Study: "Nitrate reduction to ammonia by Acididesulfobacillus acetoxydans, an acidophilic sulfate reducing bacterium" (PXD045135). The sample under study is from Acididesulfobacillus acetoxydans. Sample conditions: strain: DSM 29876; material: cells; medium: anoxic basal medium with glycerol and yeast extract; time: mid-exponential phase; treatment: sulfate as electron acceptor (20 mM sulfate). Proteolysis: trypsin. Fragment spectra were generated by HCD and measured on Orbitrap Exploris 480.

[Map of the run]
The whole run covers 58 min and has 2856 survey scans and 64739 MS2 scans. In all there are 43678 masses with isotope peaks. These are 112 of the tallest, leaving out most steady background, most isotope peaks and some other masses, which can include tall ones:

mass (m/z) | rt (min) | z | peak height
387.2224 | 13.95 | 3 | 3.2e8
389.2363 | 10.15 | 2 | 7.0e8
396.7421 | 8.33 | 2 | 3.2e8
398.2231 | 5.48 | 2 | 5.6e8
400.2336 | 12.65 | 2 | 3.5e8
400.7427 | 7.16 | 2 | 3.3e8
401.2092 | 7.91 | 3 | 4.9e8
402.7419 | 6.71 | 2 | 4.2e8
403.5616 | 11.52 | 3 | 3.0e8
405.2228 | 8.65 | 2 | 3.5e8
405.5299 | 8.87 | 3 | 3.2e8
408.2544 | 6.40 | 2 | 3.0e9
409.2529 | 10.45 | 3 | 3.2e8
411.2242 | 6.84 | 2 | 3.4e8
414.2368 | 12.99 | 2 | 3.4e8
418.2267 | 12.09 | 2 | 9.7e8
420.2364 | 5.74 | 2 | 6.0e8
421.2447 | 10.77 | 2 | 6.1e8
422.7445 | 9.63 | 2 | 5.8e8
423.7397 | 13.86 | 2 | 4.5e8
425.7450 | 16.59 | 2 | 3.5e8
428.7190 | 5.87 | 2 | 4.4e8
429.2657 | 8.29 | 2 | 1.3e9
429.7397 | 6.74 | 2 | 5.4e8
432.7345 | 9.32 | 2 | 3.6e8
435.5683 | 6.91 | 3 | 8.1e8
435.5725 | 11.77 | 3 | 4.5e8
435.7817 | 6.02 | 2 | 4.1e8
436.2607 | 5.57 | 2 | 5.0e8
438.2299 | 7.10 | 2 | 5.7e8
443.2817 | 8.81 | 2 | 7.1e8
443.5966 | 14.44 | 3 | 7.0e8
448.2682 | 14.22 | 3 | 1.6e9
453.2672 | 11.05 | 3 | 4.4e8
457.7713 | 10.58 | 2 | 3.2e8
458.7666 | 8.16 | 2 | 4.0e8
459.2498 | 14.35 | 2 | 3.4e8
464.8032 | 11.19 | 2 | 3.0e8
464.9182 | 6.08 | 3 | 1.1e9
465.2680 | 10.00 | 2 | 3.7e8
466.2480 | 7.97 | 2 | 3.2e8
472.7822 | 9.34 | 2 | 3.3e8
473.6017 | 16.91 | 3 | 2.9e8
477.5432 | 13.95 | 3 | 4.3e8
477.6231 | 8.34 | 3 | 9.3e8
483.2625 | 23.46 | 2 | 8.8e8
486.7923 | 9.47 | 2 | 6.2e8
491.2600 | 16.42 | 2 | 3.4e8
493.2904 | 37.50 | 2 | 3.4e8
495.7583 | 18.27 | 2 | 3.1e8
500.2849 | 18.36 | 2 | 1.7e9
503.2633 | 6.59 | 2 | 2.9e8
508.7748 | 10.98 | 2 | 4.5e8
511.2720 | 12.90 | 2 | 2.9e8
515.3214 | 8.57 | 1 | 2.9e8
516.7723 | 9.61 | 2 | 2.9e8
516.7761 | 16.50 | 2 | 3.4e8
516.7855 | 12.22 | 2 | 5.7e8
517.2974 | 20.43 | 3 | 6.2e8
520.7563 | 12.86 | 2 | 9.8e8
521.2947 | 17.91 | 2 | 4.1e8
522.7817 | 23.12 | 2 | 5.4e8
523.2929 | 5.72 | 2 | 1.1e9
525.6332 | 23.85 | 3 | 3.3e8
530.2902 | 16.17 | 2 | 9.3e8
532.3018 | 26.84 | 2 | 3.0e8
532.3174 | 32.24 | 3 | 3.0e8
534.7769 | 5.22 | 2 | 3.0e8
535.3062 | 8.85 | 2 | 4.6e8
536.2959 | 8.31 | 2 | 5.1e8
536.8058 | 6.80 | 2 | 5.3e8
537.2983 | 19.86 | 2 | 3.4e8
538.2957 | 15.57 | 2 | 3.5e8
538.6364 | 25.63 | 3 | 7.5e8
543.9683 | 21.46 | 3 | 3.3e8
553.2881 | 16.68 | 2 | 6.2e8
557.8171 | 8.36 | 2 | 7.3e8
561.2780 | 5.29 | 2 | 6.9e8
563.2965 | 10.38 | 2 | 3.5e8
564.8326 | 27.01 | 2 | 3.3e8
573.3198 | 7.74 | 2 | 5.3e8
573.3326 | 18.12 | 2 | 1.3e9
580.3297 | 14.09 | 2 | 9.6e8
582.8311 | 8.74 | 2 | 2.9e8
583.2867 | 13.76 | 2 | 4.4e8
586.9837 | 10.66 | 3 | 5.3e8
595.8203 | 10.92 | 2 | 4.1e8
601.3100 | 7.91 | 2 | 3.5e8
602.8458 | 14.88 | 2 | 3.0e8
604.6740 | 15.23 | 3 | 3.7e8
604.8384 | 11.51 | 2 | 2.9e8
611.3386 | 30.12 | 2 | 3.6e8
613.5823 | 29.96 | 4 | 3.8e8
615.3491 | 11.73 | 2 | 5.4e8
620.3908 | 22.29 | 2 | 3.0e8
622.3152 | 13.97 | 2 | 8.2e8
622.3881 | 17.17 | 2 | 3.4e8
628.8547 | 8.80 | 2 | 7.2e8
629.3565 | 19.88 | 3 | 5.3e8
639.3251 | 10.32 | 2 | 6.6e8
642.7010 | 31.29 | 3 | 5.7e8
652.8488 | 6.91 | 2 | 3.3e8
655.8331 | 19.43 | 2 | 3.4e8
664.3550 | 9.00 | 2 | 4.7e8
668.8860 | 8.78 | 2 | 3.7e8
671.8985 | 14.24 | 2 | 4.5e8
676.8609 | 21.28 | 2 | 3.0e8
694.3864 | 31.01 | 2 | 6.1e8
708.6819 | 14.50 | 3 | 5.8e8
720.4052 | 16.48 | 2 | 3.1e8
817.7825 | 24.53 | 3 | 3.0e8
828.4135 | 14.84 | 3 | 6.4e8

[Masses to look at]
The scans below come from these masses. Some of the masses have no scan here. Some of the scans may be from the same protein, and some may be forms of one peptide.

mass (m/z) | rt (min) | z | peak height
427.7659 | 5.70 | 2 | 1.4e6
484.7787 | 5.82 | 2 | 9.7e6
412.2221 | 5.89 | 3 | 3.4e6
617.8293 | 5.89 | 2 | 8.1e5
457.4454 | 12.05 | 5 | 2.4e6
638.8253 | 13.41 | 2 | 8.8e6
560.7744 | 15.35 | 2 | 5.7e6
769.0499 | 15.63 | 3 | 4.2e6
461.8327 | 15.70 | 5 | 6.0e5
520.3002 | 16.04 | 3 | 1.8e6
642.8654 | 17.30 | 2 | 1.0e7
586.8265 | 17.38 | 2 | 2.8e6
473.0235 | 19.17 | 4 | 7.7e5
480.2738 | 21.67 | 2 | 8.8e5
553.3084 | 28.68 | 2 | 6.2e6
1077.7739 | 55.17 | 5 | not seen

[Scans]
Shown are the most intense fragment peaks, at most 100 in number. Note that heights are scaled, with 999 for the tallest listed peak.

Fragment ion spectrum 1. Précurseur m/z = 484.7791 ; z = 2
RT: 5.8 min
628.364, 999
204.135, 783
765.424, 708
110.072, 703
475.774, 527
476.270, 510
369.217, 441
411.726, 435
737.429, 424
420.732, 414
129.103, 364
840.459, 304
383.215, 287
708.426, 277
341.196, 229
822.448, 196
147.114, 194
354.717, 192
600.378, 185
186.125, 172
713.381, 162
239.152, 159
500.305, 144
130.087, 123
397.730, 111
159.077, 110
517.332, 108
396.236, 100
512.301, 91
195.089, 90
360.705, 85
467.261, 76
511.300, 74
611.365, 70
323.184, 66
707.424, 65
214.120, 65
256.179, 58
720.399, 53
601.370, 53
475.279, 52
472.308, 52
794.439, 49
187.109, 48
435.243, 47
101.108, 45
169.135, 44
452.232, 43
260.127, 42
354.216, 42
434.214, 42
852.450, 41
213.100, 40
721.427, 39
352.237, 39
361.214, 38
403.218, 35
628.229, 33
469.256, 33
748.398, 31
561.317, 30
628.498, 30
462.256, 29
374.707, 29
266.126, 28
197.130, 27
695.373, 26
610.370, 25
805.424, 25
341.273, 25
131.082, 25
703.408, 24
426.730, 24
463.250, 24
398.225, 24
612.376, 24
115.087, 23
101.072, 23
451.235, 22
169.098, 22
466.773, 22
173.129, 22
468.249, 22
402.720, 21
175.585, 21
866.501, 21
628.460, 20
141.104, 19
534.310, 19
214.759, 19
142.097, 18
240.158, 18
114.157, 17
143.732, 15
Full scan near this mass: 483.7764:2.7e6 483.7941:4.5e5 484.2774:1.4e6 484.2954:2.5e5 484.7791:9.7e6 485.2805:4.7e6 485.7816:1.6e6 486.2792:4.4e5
Top candidate: VRLMQHGK
Probability: 0.99
Next best: none in contention
What each peak is:
101.072,Q immonium
101.108,K immonium
110.072,H immonium
129.103,y(1)-18
130.087,y(1)-17
147.114,y(1)
186.125,y(2)-18
187.109,y(2)-17
195.089,int HG
204.135,y(2)
239.152,b(2)-17
256.179,b(2)
266.126,int QH
323.184,y(3)-18
341.196,y(3)
352.237,b(3)-17
383.215,b(6)^2
402.720,b(7)-18^2
411.726,b(7)^2
426.730,y(7)-17^2
435.243,y(7)^2
452.232,y(4)-17
469.256,y(4)
472.308,a(4)
475.774,precursor-18^2
476.270,precursor-17^2
500.305,b(4)
628.364,b(5)
713.381,y(6)
737.429,a(6)
748.398,b(6)-17
765.424,b(6)
805.424,b(7)-17
822.448,b(7)
852.450,y(7)-17
Probable co-eluting peptide: TGTPVGAHVK [z=2] - b(2) 159.077, b(3) 260.127, y(5) 511.300, y(6) 610.370, y(7) 707.424

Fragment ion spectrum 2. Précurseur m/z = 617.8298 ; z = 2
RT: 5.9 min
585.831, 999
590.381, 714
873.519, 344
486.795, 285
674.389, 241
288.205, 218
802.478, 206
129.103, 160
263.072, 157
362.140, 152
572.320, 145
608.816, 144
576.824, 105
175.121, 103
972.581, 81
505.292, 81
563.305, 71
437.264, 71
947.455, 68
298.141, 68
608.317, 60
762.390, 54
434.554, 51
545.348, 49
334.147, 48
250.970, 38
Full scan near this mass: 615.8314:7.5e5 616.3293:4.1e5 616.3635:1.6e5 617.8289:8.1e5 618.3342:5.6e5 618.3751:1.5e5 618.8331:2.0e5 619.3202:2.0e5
Top candidate: M(ox)DVAKEKELR
Probability: 0.99
Next best: none in contention
What each peak is:
175.121,y(1)
263.072,b(2)
288.205,y(2)
298.141,b(3)-64
334.147,a(3)
362.140,b(3)
437.264,y(7)^2
486.795,y(8)^2
545.348,y(4)
585.831,precursor-64^2
674.389,y(5)
802.478,y(6)
873.519,y(7)
947.455,b(8)
972.581,y(8)

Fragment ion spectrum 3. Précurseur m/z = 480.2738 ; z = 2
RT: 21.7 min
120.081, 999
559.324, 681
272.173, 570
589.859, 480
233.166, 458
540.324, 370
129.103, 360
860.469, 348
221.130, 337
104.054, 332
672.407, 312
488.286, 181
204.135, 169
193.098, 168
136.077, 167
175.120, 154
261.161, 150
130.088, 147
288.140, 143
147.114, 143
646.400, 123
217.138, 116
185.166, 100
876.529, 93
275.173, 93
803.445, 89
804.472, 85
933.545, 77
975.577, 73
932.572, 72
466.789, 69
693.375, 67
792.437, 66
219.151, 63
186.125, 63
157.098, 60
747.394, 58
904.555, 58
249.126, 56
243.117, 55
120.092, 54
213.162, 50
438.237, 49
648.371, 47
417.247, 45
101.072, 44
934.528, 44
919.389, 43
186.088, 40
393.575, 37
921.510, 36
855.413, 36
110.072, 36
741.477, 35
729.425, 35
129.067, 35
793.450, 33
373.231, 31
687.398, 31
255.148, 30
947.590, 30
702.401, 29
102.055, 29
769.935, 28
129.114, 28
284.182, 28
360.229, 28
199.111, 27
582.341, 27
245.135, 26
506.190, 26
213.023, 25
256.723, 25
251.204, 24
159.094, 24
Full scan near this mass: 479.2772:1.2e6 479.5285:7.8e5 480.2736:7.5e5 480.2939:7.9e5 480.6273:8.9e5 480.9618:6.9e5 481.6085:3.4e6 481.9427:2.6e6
Top candidate: VGMIAAIER
Probability: 0.99
Next best: none in contention
What each peak is:
102.055,E immonium
104.054,M immonium
129.103,a(2)
129.114,R immonium
157.098,b(2)
175.120,y(1)
288.140,b(3)
417.247,y(3)
488.286,y(4)
559.324,y(5)
672.407,y(6)
803.445,y(7)
860.469,y(8)
Probable co-eluting peptide: FLVFKRPIYAGK [z=3] - y(1) 147.114, y(2) 204.135, b(2) 261.161, y(3) 275.173, b(3) 360.229, y(4) 438.237, y(6) 648.371, y(7) 804.472, y(8) 932.572

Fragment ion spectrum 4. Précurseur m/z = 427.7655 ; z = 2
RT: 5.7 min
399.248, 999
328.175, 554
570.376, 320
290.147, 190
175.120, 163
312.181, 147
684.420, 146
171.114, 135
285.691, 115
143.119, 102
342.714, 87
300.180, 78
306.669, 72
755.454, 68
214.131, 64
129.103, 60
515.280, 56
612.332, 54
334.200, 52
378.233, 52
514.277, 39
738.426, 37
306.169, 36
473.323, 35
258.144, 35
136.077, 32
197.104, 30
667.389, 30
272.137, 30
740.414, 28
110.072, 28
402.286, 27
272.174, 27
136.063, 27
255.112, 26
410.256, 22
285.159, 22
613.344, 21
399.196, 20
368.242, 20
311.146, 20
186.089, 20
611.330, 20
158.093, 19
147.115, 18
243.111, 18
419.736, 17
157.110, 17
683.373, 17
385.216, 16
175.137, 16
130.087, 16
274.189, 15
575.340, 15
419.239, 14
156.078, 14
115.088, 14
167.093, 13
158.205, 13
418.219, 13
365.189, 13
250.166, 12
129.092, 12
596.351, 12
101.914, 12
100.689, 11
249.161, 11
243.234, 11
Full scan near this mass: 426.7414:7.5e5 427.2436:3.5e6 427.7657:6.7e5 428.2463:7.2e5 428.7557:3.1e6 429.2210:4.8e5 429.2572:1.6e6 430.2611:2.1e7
Top candidate: VANPAKVR
Probability: 0.99
Next best: none in contention
What each peak is:
143.119,a(2)
157.110,y(1)-18
158.093,y(1)-17
171.114,b(2)
175.120,y(1)
274.189,y(2)
285.159,b(3)
285.691,y(5)^2
334.200,y(6)-17^2
342.714,y(6)^2
365.189,b(4)-17
378.233,y(7)^2
402.286,y(3)
473.323,y(4)
570.376,y(5)
667.389,y(6)-17
684.420,y(6)
738.426,y(7)-17
755.454,y(7)

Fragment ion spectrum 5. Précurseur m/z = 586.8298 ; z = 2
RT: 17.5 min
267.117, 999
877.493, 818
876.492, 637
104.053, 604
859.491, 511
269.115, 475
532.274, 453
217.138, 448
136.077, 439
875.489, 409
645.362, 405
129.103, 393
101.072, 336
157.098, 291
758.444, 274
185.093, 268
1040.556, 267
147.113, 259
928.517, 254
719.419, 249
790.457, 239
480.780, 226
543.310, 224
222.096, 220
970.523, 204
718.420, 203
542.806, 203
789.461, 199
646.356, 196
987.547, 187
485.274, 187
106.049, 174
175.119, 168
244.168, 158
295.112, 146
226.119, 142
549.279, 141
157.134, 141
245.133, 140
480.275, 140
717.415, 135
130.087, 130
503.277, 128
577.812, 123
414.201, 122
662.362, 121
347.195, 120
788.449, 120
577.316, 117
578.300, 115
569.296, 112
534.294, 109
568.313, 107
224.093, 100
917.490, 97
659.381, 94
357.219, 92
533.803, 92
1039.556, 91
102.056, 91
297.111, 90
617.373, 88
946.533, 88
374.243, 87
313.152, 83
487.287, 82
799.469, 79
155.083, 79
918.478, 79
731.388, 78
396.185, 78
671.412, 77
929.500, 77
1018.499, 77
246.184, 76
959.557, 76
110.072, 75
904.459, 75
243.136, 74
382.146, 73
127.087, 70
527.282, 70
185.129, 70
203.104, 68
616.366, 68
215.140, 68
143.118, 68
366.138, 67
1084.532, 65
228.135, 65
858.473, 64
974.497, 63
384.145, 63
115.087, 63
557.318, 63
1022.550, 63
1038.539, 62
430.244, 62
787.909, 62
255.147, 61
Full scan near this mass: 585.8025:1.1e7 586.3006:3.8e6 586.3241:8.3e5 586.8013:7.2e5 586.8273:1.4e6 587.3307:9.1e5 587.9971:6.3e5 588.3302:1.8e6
Top candidate: SPQTLLGQAEK selected as M+1
Probability: 0.90
Next best: none in contention
What each peak is:
101.072,Q immonium
102.056,E immonium
129.103,y(1)-18
130.087,y(1)-17
147.113,y(1)
157.098,a(2)
185.093,b(2)
313.152,b(3)
347.195,y(3)
396.185,b(4)-18
414.201,b(4)
430.244,y(8)^2
485.274,y(9)-18^2
527.282,b(5)
532.274,y(5)
533.803,y(10)-18^2
534.294,y(10)-17^2
542.806,y(10)^2
543.310,y(10)^2 isotope
577.316,precursor-18^2
577.812,precursor-17^2
645.362,y(6)
758.444,y(7)
859.491,y(8)
970.523,y(9)-17
987.547,y(9)
Probable co-eluting peptide: MYSATLEQVK [z=2] - y(2) 246.184, b(2) 295.112, y(3) 374.243, b(3) 382.146, y(5) 616.366, y(6) 717.415, y(7) 788.449, y(8) 875.489

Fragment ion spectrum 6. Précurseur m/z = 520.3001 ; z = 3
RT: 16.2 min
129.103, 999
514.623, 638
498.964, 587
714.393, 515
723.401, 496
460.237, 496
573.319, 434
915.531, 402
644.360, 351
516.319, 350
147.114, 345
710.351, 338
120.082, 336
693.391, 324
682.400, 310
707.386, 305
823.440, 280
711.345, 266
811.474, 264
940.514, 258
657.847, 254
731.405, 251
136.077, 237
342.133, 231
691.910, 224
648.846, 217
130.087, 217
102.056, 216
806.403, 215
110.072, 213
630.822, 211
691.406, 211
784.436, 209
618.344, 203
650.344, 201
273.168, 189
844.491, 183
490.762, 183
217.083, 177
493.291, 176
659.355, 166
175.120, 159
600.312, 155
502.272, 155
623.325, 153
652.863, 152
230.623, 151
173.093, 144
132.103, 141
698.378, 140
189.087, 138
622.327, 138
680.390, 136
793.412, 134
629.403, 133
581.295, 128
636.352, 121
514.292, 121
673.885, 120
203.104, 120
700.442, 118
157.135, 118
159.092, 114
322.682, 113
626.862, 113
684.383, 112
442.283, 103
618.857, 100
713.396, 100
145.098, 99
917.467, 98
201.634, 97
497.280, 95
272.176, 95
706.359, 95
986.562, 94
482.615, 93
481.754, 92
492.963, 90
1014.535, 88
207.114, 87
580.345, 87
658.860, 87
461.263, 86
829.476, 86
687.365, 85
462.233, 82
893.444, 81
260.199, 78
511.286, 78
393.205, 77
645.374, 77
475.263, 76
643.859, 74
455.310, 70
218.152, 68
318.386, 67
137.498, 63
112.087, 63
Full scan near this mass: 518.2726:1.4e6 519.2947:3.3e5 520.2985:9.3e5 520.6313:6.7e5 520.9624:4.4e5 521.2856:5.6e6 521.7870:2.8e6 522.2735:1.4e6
Top candidate: RVGM(ox)IAAIERGEKI
Probability: 0.99
Next best: none in contention
What each peak is:
102.056,E immonium
112.087,R-17 immonium
132.103,y(1)
230.623,b(4)^2
260.199,y(2)
322.682,b(6)^2
460.237,b(4)
498.964,precursor-64^3
514.292,precursor-18^3
514.623,precursor-17^3
573.319,b(5)
644.360,b(6)
650.344,b(12)^2
698.378,b(7)-17
713.396,y(6)-18
714.393,b(13)^2
731.405,y(6)
844.491,y(7)
915.531,y(8)
986.562,y(9)

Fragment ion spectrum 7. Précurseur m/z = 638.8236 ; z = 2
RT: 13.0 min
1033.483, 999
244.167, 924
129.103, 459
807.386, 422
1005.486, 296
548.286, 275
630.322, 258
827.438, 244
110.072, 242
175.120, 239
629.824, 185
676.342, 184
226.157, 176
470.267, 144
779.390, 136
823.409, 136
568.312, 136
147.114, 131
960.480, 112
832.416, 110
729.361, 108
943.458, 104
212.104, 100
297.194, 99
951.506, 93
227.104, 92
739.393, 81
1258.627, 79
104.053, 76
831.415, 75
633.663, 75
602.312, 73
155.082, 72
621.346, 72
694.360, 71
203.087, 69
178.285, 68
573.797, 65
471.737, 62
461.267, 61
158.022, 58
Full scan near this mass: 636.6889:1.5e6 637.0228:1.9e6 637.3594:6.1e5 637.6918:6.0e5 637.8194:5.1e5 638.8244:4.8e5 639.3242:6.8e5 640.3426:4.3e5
Top candidate: RIYDQMPEPK
Probability: 0.99
Next best: none in contention
What each peak is:
104.053,M immonium
129.103,y(1)-18
147.114,y(1)
226.157,y(2)-18
227.104,int PE
244.167,y(2)
470.267,y(4)
548.286,b(4)
629.824,precursor-18^2
630.322,precursor-18^2 isotope
676.342,b(5)
729.361,y(6)
779.390,a(6)
807.386,b(6)
1005.486,a(8)
1033.483,b(8)

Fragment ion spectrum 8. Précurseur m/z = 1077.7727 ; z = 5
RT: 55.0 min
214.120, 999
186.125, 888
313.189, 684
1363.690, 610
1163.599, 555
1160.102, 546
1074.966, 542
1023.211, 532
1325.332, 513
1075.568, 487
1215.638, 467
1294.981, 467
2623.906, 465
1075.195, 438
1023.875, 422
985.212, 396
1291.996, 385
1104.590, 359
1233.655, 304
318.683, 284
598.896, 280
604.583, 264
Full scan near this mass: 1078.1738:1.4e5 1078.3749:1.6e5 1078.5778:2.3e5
Top candidate: no confident match

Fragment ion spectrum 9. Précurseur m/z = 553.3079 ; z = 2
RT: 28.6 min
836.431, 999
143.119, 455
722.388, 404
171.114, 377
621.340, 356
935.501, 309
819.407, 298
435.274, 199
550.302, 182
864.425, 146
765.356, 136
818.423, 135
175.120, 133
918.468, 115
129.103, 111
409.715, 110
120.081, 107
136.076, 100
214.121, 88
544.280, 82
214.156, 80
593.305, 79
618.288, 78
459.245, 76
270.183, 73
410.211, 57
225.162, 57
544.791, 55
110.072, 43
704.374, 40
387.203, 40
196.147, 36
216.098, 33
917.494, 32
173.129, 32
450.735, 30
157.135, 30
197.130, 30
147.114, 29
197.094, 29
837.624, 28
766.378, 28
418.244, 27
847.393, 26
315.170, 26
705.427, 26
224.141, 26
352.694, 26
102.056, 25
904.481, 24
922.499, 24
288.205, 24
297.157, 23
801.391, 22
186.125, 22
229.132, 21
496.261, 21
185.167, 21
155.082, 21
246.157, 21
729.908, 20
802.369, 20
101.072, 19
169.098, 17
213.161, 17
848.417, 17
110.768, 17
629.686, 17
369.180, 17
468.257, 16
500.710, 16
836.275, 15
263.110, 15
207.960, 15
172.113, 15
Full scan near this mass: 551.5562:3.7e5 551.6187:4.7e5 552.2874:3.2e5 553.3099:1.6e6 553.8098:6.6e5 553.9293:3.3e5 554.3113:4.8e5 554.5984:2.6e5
Top candidate: GLVNTADFLR
Probability: 0.99
Next best: none in contention
What each peak is:
120.081,F immonium
143.119,a(2)
171.114,b(2)
175.120,y(1)
185.167,int LV-28
186.125,int VN-28
213.161,int LV
214.121,int VN
216.098,int NT
270.183,b(3)
288.205,y(2)
297.157,int VNT-18
315.170,int VNT
352.694,y(6)-18^2
409.715,y(7)-18^2
418.244,y(3)-17
435.274,y(3)
459.245,y(8)-18^2
468.257,y(8)^2
544.791,precursor-17^2
550.302,y(4)
621.340,y(5)
704.374,y(6)-18
722.388,y(6)
818.423,y(7)-18
819.407,y(7)-17
836.431,y(7)
917.494,y(8)-18
918.468,y(8)-17
935.501,y(8)

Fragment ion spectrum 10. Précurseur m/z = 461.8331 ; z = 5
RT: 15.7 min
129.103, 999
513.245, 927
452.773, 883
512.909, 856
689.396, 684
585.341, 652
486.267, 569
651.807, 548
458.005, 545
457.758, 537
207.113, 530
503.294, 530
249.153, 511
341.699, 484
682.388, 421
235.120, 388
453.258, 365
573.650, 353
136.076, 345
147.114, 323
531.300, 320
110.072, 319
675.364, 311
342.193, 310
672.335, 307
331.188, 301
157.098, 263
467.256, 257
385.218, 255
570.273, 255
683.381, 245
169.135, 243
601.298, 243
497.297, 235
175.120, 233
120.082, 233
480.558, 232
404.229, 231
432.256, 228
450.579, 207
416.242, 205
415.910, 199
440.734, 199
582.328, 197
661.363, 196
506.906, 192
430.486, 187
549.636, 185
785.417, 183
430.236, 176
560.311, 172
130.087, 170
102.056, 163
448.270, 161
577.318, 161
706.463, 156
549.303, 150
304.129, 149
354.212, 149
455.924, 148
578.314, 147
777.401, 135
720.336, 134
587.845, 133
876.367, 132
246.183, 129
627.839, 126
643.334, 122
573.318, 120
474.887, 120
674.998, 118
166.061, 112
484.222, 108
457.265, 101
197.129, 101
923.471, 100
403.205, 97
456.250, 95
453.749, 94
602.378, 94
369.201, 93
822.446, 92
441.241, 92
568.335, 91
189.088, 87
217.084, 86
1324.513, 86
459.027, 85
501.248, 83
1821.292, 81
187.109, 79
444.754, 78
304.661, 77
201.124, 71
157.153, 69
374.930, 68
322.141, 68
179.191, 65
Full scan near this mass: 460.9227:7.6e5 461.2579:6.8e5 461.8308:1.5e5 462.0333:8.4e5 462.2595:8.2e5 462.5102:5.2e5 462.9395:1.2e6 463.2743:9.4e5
Top candidate: SPVTLRDPHYSEFDTQKER
Probability: 0.99
Next best: none in contention
What each peak is:
102.056,E immonium
110.072,H immonium
120.082,F immonium
136.076,Y immonium
157.098,a(2)
175.120,y(1)
331.188,y(5)^2
385.218,b(7)^2
432.256,y(3)
480.558,y(11)^3
512.909,y(12)^3
513.245,y(12)^3 isotope
560.311,y(4)
570.273,y(9)^2
651.807,y(10)^2
661.363,y(5)
720.336,y(11)^2
923.471,y(7)
Probable co-eluting peptide: SLREDALKLHADHRGK [z=4] - y(1) 147.114, b(2) 201.124, b(4) 486.267, y(4) 497.297, b(5) 601.298, b(6) 672.335, b(7) 785.417

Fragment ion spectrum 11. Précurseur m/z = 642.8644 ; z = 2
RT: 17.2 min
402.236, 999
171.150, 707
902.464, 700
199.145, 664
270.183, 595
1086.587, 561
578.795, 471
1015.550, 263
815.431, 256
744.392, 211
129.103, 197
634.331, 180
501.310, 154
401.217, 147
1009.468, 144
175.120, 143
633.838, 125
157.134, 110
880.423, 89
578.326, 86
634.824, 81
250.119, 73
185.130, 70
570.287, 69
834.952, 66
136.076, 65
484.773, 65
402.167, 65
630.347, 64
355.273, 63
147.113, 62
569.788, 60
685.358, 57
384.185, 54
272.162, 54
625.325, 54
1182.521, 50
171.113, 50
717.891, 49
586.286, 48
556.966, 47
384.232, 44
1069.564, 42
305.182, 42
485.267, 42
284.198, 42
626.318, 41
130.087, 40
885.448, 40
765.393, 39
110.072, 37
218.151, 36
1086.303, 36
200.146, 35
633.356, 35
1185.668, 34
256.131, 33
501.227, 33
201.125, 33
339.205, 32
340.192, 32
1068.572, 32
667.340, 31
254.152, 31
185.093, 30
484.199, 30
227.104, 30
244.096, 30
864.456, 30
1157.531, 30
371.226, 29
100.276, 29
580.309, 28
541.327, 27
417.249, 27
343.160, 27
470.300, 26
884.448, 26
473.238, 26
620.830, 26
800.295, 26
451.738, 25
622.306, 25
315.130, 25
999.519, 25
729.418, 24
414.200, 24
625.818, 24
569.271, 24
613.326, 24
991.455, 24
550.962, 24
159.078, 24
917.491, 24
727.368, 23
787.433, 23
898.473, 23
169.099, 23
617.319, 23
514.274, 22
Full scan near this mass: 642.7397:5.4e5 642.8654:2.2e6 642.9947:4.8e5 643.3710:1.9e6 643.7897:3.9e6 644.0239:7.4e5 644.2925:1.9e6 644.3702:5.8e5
Top candidate: VVALSANEVPSAK
Probability: 0.99
Next best: none in contention
What each peak is:
129.103,y(1)-18
130.087,y(1)-17
147.113,y(1)
157.134,int AL-28
159.078,int SA
171.113,int VA
171.150,a(2)
185.093,int PS
185.130,int AL
199.145,b(2)
201.125,y(2)-17
218.151,y(2)
244.096,int NE
254.152,int ALS-18
256.131,int PSA
270.183,b(3)
272.162,int ALS
284.198,int VAL
305.182,y(3)
315.130,int ANE
343.160,int NEV
384.232,y(4)-18
402.167,int SANE
402.236,y(4)
414.200,int ANEV
451.738,y(9)^2
470.300,b(5)
501.310,y(5)
613.326,y(6)-17
630.347,y(6)
727.368,y(7)-17
744.392,y(7)
815.431,y(8)
884.448,y(9)-18
885.448,y(9)-17
902.464,y(9)
1015.550,y(10)
1068.572,y(11)-18
1069.564,y(11)-17
1086.587,y(11)
1185.668,y(12)
Probable co-eluting peptide: NYEDNAYLER [z=2] - y(1) 175.120, y(3) 417.249, y(4) 580.309, y(6) 765.393, y(7) 880.423, y(8) 1009.468

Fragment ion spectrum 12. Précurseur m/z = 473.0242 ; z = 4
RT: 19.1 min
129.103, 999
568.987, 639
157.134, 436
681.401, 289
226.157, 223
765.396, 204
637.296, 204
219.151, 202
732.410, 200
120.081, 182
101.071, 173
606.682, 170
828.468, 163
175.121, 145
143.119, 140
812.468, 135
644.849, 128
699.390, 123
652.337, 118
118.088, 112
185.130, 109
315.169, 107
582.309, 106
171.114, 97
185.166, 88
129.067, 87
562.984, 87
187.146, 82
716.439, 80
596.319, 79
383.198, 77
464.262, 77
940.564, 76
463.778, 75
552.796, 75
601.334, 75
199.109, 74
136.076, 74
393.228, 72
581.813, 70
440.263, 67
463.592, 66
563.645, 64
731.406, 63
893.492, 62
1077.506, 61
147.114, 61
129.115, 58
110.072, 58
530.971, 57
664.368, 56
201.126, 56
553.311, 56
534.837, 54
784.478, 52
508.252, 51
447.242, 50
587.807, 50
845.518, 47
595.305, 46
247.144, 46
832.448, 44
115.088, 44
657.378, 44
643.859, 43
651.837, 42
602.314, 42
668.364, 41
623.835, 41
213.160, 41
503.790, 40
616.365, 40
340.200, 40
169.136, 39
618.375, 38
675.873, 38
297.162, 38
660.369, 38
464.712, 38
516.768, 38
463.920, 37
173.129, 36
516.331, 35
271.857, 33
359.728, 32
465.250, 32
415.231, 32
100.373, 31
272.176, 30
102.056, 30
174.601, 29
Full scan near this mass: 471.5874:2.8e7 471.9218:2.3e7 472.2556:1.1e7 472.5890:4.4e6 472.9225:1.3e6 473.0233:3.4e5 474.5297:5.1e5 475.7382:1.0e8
Top candidate: ALNSRLEVLKKEDFAR
Probability: 0.99
Next best: none in contention
What each peak is:
102.056,E immonium
120.081,F immonium
129.115,R immonium
157.134,a(2)
175.121,y(1)
185.130,b(2)
315.169,int LNS
383.198,y(6)^2
393.228,y(3)
447.242,y(7)^2
503.790,y(8)^2
508.252,y(4)
530.971,y(13)^3
568.987,y(14)^3
606.682,y(15)^3
618.375,b(11)-17^2
637.296,y(5)
765.396,y(6)
893.492,y(7)

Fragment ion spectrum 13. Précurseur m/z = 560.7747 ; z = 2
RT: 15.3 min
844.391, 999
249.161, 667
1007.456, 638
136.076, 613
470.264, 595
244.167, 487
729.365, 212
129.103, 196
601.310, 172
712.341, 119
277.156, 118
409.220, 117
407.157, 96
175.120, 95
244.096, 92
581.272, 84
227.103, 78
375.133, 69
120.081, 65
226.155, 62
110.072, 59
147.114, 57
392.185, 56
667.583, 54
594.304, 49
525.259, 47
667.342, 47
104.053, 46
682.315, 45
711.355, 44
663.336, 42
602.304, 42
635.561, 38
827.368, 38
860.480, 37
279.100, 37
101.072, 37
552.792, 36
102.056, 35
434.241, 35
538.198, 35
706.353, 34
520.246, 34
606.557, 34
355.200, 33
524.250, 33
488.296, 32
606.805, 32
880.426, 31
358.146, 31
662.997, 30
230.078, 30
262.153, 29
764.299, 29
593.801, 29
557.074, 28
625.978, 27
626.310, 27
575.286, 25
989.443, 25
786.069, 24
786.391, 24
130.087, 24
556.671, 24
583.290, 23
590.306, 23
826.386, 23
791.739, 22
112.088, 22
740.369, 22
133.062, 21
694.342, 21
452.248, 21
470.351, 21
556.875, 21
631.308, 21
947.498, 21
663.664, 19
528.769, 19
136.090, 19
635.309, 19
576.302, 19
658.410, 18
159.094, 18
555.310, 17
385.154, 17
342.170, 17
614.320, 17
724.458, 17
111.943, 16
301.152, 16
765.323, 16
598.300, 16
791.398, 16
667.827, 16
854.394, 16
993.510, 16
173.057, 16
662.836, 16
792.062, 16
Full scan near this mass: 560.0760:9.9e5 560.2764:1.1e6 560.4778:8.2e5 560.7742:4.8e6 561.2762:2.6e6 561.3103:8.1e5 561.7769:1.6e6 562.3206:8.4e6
Relative to scan 7, the neutral mass is about 156.10 Da lighter. Recurring here: scan 7's y(1), y(2), y(4) and y(6). Shifted by that mass: scan 7's b(4) to 392.185 (b(3) here), b(5) to 520.246 (b(4) here).
Top candidate: IYDQMPEPK
Probability: 0.99
Next best: none in contention
What each peak is:
101.072,Q immonium
102.056,E immonium
104.053,M immonium
129.103,y(1)-18
130.087,y(1)-17
136.076,Y immonium
147.114,y(1)
226.155,y(2)-18
227.103,int PE
244.096,int DQ
244.167,y(2)
249.161,a(2)
277.156,b(2)
279.100,int YD
355.200,y(3)-18
358.146,int MPE
375.133,int DQM
392.185,b(3)
407.157,int YDQ
470.264,y(4)
520.246,b(4)
538.198,int YDQM
583.290,y(5)-18
601.310,y(5)
711.355,y(6)-18
712.341,y(6)-17
729.365,y(6)
826.386,y(7)-18
827.368,y(7)-17
844.391,y(7)
989.443,y(8)-18
1007.456,y(8)

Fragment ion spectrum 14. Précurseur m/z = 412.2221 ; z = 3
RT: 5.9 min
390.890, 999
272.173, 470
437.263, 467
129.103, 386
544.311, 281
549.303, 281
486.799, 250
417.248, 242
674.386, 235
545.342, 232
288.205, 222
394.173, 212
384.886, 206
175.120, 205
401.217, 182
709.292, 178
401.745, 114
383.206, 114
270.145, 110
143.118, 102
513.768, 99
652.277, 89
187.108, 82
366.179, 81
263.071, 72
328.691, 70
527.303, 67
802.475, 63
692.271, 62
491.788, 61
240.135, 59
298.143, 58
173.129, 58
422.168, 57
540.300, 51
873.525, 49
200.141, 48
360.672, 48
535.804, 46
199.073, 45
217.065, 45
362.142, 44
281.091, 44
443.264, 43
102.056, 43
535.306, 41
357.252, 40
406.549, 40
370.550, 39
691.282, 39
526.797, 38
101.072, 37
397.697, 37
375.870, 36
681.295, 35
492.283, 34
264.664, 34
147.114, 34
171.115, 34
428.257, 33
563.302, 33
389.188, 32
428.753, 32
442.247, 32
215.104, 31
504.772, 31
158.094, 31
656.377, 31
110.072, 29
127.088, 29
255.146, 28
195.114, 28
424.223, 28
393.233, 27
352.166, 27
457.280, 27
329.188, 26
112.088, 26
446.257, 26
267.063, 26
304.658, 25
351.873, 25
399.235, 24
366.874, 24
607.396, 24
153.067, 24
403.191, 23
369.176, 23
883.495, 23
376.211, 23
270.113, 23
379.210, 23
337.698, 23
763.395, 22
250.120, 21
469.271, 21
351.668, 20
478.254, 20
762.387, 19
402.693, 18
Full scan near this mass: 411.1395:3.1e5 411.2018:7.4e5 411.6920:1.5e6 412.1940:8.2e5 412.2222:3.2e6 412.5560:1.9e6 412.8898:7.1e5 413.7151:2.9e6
The same neutral mass as scan 2, at another charge and at about the same time. Recurring here: that scan's y(1), y(2), y(4), y(5), y(6), y(7), y(7)^2 and y(8)^2.
Top candidate: M(ox)DVAKEKELR
Probability: 0.99
Next best: none in contention
What each peak is:
102.056,E immonium
112.088,R-17 immonium
158.094,y(1)-17
175.120,y(1)
199.073,b(2)-64
263.071,b(2)
264.664,y(4)-17^2
288.205,y(2)
298.143,b(3)-64
328.691,y(5)-18^2
337.698,y(5)^2
362.142,b(3)
369.176,b(4)-64
390.890,precursor-64^3
393.233,y(6)-17^2
399.235,y(3)-18
401.745,y(6)^2
406.549,precursor-17^3
417.248,y(3)
428.257,y(7)-18^2
428.753,y(7)-17^2
437.263,y(7)^2
457.280,int AKEK
486.799,y(8)^2
535.306,y(9)-18^2
535.804,y(9)-18^2 isotope
544.311,y(9)^2
545.342,y(4)
656.377,y(5)-18
674.386,y(5)
802.475,y(6)
873.525,y(7)

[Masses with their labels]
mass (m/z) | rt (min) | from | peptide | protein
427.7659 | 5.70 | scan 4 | VANPAKVR | nuoB
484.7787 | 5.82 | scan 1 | VRLMQHGK | nuoB
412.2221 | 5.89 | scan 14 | M(ox)DVAKEKELR | nuoB
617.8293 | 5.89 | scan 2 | M(ox)DVAKEKELR | nuoB
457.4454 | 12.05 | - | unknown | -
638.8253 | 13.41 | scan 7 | RIYDQMPEPK | nuoB
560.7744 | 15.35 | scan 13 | IYDQMPEPK | nuoB
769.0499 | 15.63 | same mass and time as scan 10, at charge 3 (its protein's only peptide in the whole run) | SPVTLRDPHYSEFDTQKER | Uncharacterized protein (A0A8S0W8L4) (rests on one peptide)
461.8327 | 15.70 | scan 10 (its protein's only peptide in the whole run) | SPVTLRDPHYSEFDTQKER | Uncharacterized protein (A0A8S0W8L4) (rests on one peptide)
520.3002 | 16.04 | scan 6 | RVGM(ox)IAAIERGEKI | Galactose-6-phosphate isomerase/Ribose-5-phosphate isomerase (A0A8S0WVN3)
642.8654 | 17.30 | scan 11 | VVALSANEVPSAK | Phosphate acetyltransferase (A0A8S0WQP3)
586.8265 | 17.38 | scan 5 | SPQTLLGQAEK selected as M+1 | Radical SAM domain protein (A0A8S0W1K2)
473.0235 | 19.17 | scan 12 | ALNSRLEVLKKEDFAR | Methyltransferase (A0A8S0Y4Y1)
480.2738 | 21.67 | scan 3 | VGMIAAIER | Galactose-6-phosphate isomerase/Ribose-5-phosphate isomerase (A0A8S0WVN3)
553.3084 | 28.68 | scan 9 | GLVNTADFLR | Phosphate acetyltransferase (A0A8S0WQP3)
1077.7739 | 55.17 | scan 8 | unknown | -

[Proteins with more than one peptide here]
- Scans 1, 2, 4, 7, 13 and 14: 5 peptides of NADH-quinone oxidoreductase subunit B (nuoB, A0A8S0VY75). These scans cover residues 1-10, 95-104 and 160-173 of its 173 residues.
- Scans 3 and 6: 2 peptides of Galactose-6-phosphate isomerase/Ribose-5-phosphate isomerase (DEACI_0368, A0A8S0WVN3). These scans cover residues 136-149 of its 149 residues.
- Scans 9 and 11: 2 peptides of Phosphate acetyltransferase (DEACI_0827, A0A8S0WQP3). These scans cover residues 99-108 and 175-187 of its 303 residues.